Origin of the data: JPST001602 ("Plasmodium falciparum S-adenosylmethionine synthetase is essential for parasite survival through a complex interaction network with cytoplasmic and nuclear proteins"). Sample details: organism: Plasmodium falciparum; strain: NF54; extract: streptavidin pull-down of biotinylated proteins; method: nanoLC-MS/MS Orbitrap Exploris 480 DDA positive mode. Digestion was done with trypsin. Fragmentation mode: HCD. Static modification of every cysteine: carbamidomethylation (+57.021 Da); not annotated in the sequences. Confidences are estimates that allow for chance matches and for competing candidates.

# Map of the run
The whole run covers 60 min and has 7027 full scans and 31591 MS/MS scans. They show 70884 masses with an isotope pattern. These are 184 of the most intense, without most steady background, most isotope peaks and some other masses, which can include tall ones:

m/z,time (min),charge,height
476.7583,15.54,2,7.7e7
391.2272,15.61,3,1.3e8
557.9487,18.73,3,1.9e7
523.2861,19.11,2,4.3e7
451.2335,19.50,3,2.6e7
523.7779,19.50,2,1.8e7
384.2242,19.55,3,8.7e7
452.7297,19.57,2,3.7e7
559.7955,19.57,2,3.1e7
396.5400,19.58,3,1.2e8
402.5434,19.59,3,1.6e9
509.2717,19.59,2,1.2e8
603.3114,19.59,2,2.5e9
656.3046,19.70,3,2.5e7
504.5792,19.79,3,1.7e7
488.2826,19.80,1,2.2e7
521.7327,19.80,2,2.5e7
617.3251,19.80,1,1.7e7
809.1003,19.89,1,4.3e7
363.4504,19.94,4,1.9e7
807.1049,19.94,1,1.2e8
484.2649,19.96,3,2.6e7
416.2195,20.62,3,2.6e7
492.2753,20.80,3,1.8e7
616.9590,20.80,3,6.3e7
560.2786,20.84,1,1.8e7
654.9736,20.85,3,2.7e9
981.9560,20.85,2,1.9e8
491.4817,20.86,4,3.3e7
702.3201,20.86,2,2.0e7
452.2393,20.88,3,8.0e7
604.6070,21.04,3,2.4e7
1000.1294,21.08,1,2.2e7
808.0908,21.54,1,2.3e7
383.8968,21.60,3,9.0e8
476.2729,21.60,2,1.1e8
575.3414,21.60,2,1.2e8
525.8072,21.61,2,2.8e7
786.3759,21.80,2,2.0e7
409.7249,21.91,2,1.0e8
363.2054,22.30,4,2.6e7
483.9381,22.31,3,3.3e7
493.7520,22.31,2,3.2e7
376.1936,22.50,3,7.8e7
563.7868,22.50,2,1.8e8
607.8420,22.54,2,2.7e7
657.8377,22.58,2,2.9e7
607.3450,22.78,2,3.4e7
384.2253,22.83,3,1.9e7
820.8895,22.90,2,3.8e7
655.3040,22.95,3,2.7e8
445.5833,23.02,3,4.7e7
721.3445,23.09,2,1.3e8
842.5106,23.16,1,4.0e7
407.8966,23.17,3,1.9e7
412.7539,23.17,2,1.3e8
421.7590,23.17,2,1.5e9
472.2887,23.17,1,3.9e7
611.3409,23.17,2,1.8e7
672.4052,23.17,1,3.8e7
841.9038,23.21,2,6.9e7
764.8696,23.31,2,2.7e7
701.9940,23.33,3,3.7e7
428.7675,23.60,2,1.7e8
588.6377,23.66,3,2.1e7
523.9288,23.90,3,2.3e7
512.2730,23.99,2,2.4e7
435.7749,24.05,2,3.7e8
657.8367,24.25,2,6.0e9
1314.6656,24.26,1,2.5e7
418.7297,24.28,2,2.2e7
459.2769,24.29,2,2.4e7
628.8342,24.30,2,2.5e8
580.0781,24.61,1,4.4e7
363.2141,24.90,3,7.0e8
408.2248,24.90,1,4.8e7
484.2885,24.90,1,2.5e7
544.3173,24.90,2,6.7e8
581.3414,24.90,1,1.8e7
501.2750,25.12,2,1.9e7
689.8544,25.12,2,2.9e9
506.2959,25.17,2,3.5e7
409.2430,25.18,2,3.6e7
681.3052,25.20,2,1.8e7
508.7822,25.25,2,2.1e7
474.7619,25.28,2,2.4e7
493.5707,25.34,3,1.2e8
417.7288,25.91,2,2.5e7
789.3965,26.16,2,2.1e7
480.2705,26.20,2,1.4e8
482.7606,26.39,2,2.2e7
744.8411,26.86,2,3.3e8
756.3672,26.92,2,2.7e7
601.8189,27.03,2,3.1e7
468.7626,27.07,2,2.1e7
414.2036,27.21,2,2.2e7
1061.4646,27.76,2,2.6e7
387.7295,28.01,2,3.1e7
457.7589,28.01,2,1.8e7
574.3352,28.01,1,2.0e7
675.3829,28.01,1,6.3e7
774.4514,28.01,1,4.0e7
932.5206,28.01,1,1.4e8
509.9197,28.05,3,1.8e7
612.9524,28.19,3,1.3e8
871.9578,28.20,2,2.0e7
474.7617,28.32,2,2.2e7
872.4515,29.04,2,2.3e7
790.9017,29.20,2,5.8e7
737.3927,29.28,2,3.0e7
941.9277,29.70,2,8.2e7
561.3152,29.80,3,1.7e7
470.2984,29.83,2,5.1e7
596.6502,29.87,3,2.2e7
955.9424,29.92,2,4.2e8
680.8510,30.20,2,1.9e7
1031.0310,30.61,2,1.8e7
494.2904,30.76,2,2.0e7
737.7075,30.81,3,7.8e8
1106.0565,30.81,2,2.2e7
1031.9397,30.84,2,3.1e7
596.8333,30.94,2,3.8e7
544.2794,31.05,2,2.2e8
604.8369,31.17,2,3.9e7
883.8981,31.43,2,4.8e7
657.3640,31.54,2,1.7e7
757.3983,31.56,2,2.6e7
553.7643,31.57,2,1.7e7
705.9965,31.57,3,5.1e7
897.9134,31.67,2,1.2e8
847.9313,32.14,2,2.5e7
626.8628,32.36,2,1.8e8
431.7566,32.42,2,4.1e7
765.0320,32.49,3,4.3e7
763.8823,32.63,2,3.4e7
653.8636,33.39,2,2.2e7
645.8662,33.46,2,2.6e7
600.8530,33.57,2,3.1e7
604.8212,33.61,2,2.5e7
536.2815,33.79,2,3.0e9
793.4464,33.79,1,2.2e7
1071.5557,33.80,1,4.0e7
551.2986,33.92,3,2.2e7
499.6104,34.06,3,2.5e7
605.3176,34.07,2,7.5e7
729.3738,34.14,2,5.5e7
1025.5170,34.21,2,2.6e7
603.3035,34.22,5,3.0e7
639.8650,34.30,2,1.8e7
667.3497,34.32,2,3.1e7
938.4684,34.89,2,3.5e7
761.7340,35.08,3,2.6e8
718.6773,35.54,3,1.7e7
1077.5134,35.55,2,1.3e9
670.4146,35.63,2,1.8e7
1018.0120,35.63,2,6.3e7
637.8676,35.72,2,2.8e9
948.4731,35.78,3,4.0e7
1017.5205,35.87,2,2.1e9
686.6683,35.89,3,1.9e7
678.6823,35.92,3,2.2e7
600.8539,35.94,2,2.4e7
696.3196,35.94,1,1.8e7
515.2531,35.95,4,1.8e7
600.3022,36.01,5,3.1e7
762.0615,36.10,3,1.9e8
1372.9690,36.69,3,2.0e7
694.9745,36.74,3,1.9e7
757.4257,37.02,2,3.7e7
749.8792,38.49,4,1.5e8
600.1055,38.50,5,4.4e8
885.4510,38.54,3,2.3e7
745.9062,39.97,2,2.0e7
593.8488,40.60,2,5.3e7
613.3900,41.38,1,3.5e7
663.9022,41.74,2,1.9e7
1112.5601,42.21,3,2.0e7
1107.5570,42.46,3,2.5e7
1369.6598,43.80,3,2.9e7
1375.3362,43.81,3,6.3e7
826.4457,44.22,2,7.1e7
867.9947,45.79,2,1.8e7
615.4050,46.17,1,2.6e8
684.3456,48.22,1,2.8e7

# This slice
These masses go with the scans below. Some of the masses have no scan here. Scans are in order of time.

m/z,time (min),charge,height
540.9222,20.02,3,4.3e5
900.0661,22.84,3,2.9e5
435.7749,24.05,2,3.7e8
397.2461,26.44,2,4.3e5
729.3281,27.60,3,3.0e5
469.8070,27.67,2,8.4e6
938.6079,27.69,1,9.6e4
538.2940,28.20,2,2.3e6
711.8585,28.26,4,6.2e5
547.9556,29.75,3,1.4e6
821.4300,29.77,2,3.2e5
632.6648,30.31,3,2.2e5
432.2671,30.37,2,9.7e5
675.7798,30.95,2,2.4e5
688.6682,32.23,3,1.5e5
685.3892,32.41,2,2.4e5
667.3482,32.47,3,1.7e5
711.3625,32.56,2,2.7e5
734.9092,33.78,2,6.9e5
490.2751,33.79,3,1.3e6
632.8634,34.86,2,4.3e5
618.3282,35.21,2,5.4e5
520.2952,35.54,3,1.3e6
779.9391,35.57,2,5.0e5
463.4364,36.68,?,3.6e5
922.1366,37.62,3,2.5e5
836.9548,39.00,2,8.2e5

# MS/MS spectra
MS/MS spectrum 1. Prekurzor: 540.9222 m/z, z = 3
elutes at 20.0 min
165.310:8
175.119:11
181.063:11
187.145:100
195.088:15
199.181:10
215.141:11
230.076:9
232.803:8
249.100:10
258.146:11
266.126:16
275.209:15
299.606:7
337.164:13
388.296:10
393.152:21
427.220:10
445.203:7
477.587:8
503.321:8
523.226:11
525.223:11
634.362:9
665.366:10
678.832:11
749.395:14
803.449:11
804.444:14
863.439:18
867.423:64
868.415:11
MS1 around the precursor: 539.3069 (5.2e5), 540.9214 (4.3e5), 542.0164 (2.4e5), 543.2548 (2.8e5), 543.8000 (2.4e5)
Peak labels: 275.209 is y2+, 388.296 is y3+, 503.321 is y4+, 634.362 is y5+, 749.395 is y6+, 863.439 is y7+, 525.223 is b5-H2O+
Match: QDALDNTNDMDLKK
Probability: 0.90

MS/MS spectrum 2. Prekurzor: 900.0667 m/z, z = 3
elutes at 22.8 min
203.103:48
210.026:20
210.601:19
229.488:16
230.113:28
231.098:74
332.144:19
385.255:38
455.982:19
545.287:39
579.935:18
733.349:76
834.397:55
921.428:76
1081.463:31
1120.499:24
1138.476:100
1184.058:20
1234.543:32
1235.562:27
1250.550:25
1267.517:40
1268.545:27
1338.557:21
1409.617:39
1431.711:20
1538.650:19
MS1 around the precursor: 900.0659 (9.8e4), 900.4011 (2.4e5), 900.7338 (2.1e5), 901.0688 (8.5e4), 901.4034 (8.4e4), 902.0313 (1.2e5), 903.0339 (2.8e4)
Peak labels: 385.255 is y3+, 545.287 is y4+, 733.349 is y6+, 834.397 is y7+, 921.428 is y8+, 1081.463 is y9+, 1138.476 is y10+, 1267.517 is y11+, 1338.557 is y12+, 1409.617 is y13+, 1538.650 is y14+, 1234.543 is y22++, 231.098 is b2+, 332.144 is b3+, 203.103 is a2+, 230.113 is int(TQ)
Match: TETQEESLNKEAAEGCSTGMCPLR
Probability: 0.99

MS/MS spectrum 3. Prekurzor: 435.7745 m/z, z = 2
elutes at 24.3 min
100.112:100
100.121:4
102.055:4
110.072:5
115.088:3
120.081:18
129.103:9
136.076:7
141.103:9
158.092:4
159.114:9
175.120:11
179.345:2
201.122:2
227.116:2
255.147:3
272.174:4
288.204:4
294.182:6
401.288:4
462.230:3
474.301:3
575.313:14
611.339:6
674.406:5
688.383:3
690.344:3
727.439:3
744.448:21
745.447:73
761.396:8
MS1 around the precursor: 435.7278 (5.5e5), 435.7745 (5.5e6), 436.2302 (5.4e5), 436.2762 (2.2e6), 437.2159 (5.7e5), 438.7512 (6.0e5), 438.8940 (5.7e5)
Peak labels: nothing assigned
Match: none found

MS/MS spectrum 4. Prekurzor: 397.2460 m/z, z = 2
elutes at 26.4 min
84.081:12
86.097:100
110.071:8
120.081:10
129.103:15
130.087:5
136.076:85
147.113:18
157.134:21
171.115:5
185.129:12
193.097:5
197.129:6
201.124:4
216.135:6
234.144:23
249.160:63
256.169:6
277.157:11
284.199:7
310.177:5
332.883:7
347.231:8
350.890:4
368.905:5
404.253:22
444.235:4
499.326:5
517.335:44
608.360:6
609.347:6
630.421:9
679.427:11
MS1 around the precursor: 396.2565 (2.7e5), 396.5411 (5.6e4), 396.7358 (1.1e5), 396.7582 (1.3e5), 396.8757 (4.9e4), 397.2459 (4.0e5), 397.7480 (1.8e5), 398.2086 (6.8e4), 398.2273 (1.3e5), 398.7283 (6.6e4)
Peak labels: 147.113 is y1+, 234.144 is y2+, 347.231 is y3+, 404.253 is y4+, 517.335 is y5+, 630.421 is y6+, 277.157 is b2+, 129.103 is y1-H2O+, 130.087 is y1-NH3+, 216.135 is y2-H2O+, 499.326 is y5-H2O+, 249.160 is a2+, 171.115 is int(IG), 201.124 is int(LS), 284.199 is int(IIG), 84.081 is immonium K-NH3, 86.097 is immonium L/I, 136.076 is immonium Y
Match: YIIGLSK
Probability: 0.98

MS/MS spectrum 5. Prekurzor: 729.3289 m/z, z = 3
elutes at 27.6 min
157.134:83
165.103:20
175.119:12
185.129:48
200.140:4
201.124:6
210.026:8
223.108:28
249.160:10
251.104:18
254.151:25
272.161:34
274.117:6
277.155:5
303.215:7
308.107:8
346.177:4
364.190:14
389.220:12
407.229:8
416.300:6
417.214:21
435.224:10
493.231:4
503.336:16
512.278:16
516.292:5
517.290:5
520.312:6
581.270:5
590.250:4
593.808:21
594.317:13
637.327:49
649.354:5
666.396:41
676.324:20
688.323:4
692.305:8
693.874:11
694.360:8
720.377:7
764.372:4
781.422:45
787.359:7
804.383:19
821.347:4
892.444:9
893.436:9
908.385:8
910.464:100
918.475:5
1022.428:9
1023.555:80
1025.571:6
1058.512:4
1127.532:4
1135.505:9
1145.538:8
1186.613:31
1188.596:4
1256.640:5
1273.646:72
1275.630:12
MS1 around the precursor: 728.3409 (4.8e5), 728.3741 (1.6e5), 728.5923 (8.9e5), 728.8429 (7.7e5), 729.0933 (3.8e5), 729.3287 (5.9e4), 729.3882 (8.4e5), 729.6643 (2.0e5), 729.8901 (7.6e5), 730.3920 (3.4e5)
Peak labels: 175.119 is y1+, 692.305 is y6+, 821.347 is y7+, 908.385 is y8+, 1022.428 is y9+, 1135.505 is y10+, 308.107 is b2+
Match: FCSWVDQKLNSEGMEEAR
Probability: 0.90
Apparently also in the isolation window: ALSYLEDYSLRK, charge 2, m/z 729.39; its peaks: 185.129 is b2+, 272.161 is b3+, 303.215 is y2+, 416.300 is y3+, 435.224 is b4+, 666.396 is y5+, 781.422 is y6+, 910.464 is y7+, 1023.555 is y8+, 1186.613 is y9+, 1273.646 is y10+

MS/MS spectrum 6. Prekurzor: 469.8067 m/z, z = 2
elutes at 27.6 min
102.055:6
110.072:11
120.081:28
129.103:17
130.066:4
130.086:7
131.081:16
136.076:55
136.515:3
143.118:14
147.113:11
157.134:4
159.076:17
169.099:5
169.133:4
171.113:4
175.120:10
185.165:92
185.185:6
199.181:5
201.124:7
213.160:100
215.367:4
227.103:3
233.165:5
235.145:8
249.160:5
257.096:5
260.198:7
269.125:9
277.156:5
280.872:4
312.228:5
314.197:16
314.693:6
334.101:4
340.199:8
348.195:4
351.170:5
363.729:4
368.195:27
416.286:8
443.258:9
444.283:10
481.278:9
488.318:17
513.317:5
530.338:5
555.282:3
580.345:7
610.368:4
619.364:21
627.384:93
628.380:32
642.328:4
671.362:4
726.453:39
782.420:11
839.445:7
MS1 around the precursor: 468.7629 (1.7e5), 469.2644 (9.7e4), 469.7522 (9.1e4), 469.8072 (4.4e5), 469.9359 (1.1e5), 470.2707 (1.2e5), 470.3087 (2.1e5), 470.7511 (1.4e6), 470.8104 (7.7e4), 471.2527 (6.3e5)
Peak labels: 147.113 is y1+, 260.198 is y2+, 416.286 is y4+, 627.384 is y6+, 314.197 is y6++, 726.453 is y7+, 363.729 is y7++, 213.160 is b2+, 312.228 is b3+, 580.345 is b6+, 129.103 is y1-H2O+, 130.086 is y1-NH3+, 185.165 is a2+, 269.125 is int(PNG), 368.195 is int(VPNG), 481.278 is int(PNGVI)
Match: VLVPNGVIK
Probability: 0.99

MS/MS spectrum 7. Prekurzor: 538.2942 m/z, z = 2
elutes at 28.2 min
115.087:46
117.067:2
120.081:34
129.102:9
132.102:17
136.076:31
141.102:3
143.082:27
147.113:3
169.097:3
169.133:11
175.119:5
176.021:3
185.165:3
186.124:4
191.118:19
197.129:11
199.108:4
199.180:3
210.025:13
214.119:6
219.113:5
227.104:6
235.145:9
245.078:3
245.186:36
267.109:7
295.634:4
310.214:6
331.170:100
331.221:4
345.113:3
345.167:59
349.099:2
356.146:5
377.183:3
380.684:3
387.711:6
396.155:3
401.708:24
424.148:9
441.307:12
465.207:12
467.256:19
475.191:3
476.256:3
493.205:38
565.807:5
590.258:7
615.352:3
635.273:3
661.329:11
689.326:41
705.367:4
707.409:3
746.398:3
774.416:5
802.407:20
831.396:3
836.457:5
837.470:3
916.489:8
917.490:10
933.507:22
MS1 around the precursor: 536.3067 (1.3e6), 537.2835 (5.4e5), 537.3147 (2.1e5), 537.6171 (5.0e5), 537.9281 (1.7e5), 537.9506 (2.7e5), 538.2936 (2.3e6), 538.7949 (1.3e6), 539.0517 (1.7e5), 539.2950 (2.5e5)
Peak labels: 132.102 is y1+, 245.186 is y2+, 441.307 is y4+, 707.409 is y6+, 836.457 is y7+, 933.507 is y8+, 467.256 is y8++, 143.082 is b2+, 635.273 is b6+, 831.396 is b8+, 115.087 is a2+, 310.214 is int(PVL), 356.146 is int(PEE), 396.155 is int(EEH), 493.205 is int(PEEH), 590.258 is int(PEEHP), 689.326 is int(PEEHPV)
Match: AAPEEHPVLL
Probability: 0.99

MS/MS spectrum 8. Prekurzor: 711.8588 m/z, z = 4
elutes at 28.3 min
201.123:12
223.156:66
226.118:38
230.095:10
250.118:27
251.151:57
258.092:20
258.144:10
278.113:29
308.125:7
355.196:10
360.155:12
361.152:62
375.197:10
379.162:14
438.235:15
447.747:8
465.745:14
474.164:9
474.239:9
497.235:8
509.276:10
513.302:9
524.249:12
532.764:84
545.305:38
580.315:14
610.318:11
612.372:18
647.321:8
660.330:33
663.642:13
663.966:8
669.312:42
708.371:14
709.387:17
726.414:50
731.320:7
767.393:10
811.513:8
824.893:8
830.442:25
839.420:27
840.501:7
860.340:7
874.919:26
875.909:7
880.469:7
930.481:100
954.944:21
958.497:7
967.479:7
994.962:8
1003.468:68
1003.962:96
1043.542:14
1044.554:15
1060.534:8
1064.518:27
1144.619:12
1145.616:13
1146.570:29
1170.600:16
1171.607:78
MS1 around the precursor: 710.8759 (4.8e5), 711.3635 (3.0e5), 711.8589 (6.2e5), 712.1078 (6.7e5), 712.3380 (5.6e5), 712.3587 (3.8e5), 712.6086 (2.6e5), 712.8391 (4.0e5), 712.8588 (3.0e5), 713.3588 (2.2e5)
Peak labels: 375.197 is y3+, 545.305 is y5+, 660.330 is y6+, 830.442 is y8+, 958.497 is y9+, 1146.570 is y11+, 874.919 is y16++, 954.944 is y17++, 1003.468 is y18++, 669.312 is y18+++, 513.302 is b5+, 612.372 is b6+, 726.414 is b7+, 994.962 is y18-NH3++, 709.387 is b7-NH3+, 355.196 is b7-NH3++, 474.164 is int(PCTD), 1003.962 is y18++ iso1
Match: VDKGLVNIPCTDEEKSTQGLDGLAER
Probability: 0.90
Apparently also in the isolation window: SGYAYINEYTIK, charge 2, m/z 711.35; its peaks: 308.125 is b3+, 379.162 is b4+, 767.393 is y6+, 1043.542 is y8+

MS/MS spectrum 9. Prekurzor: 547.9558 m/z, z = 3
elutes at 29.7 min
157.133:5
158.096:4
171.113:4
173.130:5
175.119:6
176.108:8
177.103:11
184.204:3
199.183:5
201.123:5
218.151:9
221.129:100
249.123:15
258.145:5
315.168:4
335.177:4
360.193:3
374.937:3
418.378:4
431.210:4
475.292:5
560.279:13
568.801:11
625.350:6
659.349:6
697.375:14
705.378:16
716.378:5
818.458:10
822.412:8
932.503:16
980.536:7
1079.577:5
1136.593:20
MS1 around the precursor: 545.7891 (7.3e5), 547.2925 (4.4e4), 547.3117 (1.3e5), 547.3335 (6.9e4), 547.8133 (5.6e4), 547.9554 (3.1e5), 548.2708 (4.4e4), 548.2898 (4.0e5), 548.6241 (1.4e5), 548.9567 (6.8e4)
Peak labels: 218.151 is y2+, 475.292 is y4+, 705.378 is y6+, 818.458 is y7+, 932.503 is y8+, 1079.577 is y9+, 1136.593 is y10+, 568.801 is y10++, 625.350 is y11++, 697.375 is y13++, 249.123 is b2+, 201.123 is y2-NH3+, 560.279 is y10-NH3++, 221.129 is a2+, 171.113 is int(GI), 258.145 is int(EK), 315.168 is int(SGIG)
Match: TFSGIGFNLTEKEAK
Probability: 0.99

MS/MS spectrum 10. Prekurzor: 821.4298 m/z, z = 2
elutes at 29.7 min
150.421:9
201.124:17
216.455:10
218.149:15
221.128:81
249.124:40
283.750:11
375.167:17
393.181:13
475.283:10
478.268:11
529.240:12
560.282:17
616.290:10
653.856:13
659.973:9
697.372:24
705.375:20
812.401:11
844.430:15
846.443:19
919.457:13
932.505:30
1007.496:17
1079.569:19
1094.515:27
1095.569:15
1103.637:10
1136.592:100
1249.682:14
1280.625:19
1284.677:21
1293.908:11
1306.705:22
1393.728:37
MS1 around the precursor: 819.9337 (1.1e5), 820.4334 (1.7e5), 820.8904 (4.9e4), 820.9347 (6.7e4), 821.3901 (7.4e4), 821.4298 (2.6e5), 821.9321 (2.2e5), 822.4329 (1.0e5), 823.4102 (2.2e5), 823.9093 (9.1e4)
Same neutral mass as scan 9, at another charge and at about the same time. Shared peaks include that scan's b2+, y2+, y4+, y6+, y8+, y9+, y10+ and y13++.
Peak labels: 218.149 is y2+, 475.283 is y4+, 705.375 is y6+, 932.505 is y8+, 1079.569 is y9+, 1136.592 is y10+, 1249.682 is y11+, 1306.705 is y12+, 653.856 is y12++, 1393.728 is y13+, 697.372 is y13++, 249.124 is b2+, 393.181 is b4+, 201.124 is y2-NH3+, 560.282 is y10-NH3++, 375.167 is b4-H2O+, 919.457 is b9-H2O+, 221.128 is a2+
Match: TFSGIGFNLTEKEAK
Probability: 0.99

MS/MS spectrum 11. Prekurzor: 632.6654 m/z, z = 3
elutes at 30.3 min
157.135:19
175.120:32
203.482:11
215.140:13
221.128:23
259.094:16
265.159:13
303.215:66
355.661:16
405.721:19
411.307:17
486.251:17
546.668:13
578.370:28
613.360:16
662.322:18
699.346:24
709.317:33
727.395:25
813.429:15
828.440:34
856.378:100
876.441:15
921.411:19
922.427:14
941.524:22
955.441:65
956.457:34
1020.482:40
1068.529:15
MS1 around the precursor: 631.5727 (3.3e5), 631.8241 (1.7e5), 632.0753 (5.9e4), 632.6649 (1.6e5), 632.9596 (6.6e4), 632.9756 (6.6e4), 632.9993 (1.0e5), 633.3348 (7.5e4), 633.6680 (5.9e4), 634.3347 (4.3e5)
Peak labels: 175.120 is y1+, 303.215 is y2+, 709.317 is y5+, 856.378 is y6+, 955.441 is y7+, 1068.529 is y8+, 613.360 is b5+, 727.395 is b6+, 828.440 is b7+, 941.524 is b8+, 405.721 is b7-H2O++, 215.140 is int(TL), 259.094 is int(EE)
Match: KIEEINTLVFMCDKR
Probability: 0.99

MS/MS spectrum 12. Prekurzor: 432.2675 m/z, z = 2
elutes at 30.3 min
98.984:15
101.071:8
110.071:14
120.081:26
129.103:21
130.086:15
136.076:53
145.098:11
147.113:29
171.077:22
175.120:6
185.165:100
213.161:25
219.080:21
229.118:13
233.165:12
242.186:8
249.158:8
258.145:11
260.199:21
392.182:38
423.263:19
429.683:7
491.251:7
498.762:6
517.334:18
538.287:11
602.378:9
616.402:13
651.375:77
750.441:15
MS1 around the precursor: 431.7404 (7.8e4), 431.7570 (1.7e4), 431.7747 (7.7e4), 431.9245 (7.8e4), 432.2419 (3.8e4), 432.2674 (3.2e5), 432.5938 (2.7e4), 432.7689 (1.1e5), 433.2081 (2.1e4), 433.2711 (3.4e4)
Peak labels: 147.113 is y1+, 260.199 is y2+, 423.263 is y3+, 538.287 is y4+, 651.375 is y5+, 750.441 is y6+, 213.161 is b2+, 129.103 is y1-H2O+, 130.086 is y1-NH3+, 242.186 is y2-H2O+, 185.165 is a2+, 229.118 is int(LD), 392.182 is int(LDY), 491.251 is int(VLDY), 136.076 is immonium Y
Match: LVLDYIK
Probability: 0.95

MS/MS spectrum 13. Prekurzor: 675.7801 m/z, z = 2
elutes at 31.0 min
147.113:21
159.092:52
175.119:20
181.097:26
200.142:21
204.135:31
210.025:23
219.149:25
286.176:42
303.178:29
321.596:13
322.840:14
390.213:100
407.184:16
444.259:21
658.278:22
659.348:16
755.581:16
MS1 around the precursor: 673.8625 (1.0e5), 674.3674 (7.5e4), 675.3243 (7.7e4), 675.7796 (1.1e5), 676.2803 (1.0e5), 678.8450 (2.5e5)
Peak labels: nothing assigned
Match: not identified

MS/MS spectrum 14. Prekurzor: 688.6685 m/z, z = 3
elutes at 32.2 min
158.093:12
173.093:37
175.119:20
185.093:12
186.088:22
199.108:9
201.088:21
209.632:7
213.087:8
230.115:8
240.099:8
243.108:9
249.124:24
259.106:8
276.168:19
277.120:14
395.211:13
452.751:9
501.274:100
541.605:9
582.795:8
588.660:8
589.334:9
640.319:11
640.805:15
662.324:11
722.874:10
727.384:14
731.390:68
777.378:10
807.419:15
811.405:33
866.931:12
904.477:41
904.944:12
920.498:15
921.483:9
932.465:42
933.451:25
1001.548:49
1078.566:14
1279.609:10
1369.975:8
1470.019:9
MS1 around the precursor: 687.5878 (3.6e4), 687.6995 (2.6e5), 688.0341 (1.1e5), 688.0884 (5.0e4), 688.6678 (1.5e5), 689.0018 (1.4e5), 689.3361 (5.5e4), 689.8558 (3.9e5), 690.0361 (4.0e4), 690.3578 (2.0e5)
Peak labels: 175.119 is y1+, 276.168 is y2+, 395.211 is y6++, 582.795 is y9++, 731.390 is y12++, 811.405 is y13++, 932.465 is y16++, 201.088 is b2+, 158.093 is y1-NH3+, 722.874 is y12-NH3++, 866.931 is y14-NH3++, 240.099 is b3-H2O+, 173.093 is a2+, 230.115 is a3+, 243.108 is int(GGQ)
Match: AEGGQCPSLLFDLRDETR
Probability: 0.90

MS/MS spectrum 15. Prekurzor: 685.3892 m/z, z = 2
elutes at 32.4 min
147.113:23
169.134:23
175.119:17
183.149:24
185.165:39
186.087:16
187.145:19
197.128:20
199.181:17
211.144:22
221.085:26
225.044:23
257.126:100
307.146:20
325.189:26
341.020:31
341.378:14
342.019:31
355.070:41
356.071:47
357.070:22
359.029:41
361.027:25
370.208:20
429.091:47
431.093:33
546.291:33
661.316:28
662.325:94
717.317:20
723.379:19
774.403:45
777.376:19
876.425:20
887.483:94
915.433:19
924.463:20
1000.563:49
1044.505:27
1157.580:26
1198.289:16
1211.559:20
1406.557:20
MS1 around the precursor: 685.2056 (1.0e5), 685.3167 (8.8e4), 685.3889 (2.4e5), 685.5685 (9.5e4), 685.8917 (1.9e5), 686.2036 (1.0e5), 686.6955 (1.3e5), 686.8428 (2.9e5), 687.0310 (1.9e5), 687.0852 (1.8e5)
Peak labels: 147.113 is y1+, 546.291 is y5+, 661.316 is y6+, 774.403 is y7+, 887.483 is y8+, 1000.563 is y9+, 257.126 is b3+, 370.208 is b4+
Match: AGQIILLDDGNLK
Probability: 0.99

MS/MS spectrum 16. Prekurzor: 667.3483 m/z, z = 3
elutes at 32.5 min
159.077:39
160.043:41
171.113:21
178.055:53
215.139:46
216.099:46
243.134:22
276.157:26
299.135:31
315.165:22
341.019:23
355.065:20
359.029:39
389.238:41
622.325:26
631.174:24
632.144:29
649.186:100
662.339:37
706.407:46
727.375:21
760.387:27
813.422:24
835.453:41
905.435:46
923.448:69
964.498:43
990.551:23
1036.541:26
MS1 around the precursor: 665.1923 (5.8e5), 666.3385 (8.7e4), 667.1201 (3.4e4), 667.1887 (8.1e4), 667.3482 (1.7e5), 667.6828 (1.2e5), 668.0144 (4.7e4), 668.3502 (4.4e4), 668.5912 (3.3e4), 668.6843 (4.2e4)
Peak labels: 276.157 is y2+, 389.238 is y3+, 706.407 is y6+, 835.453 is y7+, 964.498 is y8+, 159.077 is b2+, 216.099 is b3+, 760.387 is b8+, 923.448 is b9+, 1036.541 is b10+, 299.135 is b4-H2O+, 905.435 is b9-H2O+, 215.139 is int(TI), 243.134 is int(LE)
Match: TGGTIKDSYLEEGFILEK
Probability: 0.99

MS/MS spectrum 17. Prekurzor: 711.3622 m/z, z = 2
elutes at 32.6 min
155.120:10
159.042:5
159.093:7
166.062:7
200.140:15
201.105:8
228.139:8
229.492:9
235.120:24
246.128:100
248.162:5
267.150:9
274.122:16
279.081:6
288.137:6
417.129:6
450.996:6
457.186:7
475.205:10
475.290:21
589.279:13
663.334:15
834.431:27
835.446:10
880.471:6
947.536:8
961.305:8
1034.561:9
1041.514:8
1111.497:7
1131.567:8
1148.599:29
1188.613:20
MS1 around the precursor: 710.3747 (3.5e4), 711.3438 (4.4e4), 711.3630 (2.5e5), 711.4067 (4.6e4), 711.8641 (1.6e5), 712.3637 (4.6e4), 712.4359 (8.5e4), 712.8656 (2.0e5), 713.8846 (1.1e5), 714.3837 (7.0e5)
Peak labels: 248.162 is y2+, 475.290 is y4+, 834.431 is y7+, 947.536 is y8+, 1034.561 is y9+, 1148.599 is y10+, 274.122 is b2+, 475.205 is b4+, 1131.567 is y10-NH3+, 457.186 is b4-H2O+, 246.128 is a2+
Match: CINSIDMINLTK
Probability: 0.99

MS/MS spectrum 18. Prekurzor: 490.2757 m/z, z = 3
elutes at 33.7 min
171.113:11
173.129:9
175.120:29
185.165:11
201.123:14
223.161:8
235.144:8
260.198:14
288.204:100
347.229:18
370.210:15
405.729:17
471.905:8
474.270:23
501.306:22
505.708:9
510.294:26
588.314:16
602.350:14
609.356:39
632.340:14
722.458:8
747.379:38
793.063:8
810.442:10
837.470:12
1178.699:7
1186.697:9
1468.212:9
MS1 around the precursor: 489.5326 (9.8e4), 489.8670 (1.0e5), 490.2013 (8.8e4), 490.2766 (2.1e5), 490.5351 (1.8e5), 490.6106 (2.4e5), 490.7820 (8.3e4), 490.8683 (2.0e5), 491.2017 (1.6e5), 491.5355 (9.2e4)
Peak labels: 260.198 is y2+, 347.229 is y3+, 510.294 is y4+, 609.356 is y5+, 722.458 is y6+, 837.470 is y7+, 501.306 is b5+, 632.340 is b6+, 747.379 is b7+
Match: KTVTAMDIVYSLK
Probability: 0.99

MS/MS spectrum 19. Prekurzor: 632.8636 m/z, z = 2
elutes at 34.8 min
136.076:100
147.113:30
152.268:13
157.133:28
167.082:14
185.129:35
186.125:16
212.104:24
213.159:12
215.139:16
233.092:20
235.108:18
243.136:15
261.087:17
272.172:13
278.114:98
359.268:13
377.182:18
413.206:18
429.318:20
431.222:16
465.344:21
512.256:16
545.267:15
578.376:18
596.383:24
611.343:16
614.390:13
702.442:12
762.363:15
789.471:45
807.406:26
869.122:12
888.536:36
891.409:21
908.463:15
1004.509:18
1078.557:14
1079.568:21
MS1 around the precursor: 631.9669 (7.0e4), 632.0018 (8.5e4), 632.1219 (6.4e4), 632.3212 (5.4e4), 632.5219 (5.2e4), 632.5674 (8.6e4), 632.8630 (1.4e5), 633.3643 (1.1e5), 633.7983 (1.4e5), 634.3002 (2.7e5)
Peak labels: 147.113 is y1+, 359.268 is y3+, 702.442 is y6+, 789.471 is y7+, 888.536 is y8+, 278.114 is b2+, 377.182 is b3+, 261.087 is b2-NH3+, 545.267 is b5-H2O+, 213.159 is int(VL), 215.139 is int(IE-CO), 243.136 is int(IE), 136.076 is immonium Y
Match: YNVVSIETVLK
Probability: 0.99

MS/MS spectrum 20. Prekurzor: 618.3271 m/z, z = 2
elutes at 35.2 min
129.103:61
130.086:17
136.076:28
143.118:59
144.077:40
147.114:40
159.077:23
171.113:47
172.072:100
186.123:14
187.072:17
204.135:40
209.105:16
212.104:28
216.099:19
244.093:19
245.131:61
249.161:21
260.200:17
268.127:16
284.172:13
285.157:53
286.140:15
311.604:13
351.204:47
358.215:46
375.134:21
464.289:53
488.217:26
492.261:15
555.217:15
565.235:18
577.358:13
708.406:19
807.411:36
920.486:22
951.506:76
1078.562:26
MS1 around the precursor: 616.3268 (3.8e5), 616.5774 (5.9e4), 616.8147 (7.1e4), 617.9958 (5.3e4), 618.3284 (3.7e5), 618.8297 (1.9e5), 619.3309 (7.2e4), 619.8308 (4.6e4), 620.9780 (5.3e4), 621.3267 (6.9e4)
Peak labels: 147.114 is y1+, 204.135 is y2+, 351.204 is y3+, 464.289 is y4+, 951.506 is y8+, 172.072 is b2+, 285.157 is b3+, 129.103 is y1-H2O+, 130.086 is y1-NH3+, 186.123 is y2-H2O+, 268.127 is b3-NH3+, 144.077 is a2+, 143.118 is int(GI-CO), 171.113 is int(GI), 216.099 is int(NE-CO), 244.093 is int(NE), 245.131 is int(MI), 358.215 is int(MIL), 375.134 is int(NEM), 488.217 is int(INEM)
Match: NGINEMILFGK
Probability: 0.99

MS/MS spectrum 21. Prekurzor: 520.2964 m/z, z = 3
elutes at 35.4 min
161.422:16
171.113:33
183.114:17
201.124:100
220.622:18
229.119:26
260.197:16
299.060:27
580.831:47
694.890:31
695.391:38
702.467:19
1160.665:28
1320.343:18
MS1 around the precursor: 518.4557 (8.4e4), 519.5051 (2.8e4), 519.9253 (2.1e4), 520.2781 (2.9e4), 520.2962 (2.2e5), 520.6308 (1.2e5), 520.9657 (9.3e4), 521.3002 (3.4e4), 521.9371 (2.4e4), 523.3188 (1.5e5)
Peak labels: 260.197 is y2+, 580.831 is y10++, 694.890 is y12++, 171.113 is b2+, 695.391 is y12++ iso1
Match: GLDISEEIKNSLLK
Probability: 0.60

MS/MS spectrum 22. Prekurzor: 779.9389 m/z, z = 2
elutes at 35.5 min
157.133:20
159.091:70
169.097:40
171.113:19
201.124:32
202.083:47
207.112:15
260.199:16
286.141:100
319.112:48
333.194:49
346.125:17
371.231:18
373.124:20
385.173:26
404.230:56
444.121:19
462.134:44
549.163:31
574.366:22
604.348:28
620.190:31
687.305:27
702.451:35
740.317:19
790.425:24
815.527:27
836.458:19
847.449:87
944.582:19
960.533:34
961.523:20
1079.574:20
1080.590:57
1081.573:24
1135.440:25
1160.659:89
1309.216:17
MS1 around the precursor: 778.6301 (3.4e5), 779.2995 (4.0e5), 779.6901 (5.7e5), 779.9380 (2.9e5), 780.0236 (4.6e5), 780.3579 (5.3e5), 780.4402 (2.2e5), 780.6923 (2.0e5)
Peak labels: 260.199 is y2+, 574.366 is y5+, 702.451 is y6+, 815.527 is y7+, 944.582 is y8+, 1160.659 is y10+, 171.113 is b2+, 286.141 is b3+, 1081.573 is b10-H2O+, 346.125 is int(SEE), 371.231 is int(EIK)
Match: GLDISEEIKNSLLK
Probability: 0.99

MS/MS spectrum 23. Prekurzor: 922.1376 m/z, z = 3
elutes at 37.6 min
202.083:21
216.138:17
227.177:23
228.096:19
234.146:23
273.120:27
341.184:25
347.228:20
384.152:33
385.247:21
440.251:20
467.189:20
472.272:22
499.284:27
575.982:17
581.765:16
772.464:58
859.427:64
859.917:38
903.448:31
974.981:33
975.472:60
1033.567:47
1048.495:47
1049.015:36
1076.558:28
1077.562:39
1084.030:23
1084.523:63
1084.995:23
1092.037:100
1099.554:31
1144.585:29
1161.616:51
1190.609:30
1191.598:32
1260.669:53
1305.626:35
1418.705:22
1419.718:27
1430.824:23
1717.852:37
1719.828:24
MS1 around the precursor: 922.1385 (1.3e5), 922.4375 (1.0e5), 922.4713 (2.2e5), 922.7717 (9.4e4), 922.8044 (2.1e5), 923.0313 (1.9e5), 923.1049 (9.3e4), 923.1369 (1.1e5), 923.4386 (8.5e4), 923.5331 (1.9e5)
Peak labels: 1076.558 is y9+, 1190.609 is y10+, 1305.626 is y11+, 1418.705 is y12+, 1717.852 is y15+, 859.427 is y15++, 974.981 is y18++, 1048.495 is y19++, 1084.030 is y20++, 1144.585 is b12+, 1191.598 is b23-H2O++, 273.120 is int(ANS), 385.247 is int(SLLA), 1419.718 is y12+ iso1
Match: VANSLLAFGSSPAMIDNPKEVEEFAK
Probability: 0.90
Apparently also in the isolation window: LLSTGLVQNFPNTIISK, charge 2, m/z 923.03; its peaks: 227.177 is b2+, 234.146 is y2+, 347.228 is y3+, 472.272 is b5+, 1033.567 is y9+, 1161.616 is y10+

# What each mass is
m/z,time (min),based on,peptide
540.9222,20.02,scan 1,QDALDNTNDMDLKK
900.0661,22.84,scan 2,TETQEESLNKEAAEGCSTGMCPLR
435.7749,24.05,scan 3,unassigned
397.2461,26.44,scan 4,YIIGLSK
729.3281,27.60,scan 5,FCSWVDQKLNSEGMEEAR
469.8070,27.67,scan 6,VLVPNGVIK
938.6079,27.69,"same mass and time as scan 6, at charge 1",VLVPNGVIK
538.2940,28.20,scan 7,AAPEEHPVLL
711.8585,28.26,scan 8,VDKGLVNIPCTDEEKSTQGLDGLAER
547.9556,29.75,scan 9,TFSGIGFNLTEKEAK
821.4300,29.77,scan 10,TFSGIGFNLTEKEAK
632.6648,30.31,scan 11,KIEEINTLVFMCDKR
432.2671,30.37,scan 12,LVLDYIK
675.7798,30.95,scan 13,unassigned
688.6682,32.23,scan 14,AEGGQCPSLLFDLRDETR
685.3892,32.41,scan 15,AGQIILLDDGNLK
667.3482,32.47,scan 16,TGGTIKDSYLEEGFILEK
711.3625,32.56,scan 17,CINSIDMINLTK
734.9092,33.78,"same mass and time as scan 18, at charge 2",KTVTAMDIVYSLK
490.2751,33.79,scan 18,KTVTAMDIVYSLK
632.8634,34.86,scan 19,YNVVSIETVLK
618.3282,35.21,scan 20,NGINEMILFGK
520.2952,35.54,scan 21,GLDISEEIKNSLLK (uncertain)
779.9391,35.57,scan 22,GLDISEEIKNSLLK
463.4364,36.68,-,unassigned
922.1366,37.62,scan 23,VANSLLAFGSSPAMIDNPKEVEEFAK
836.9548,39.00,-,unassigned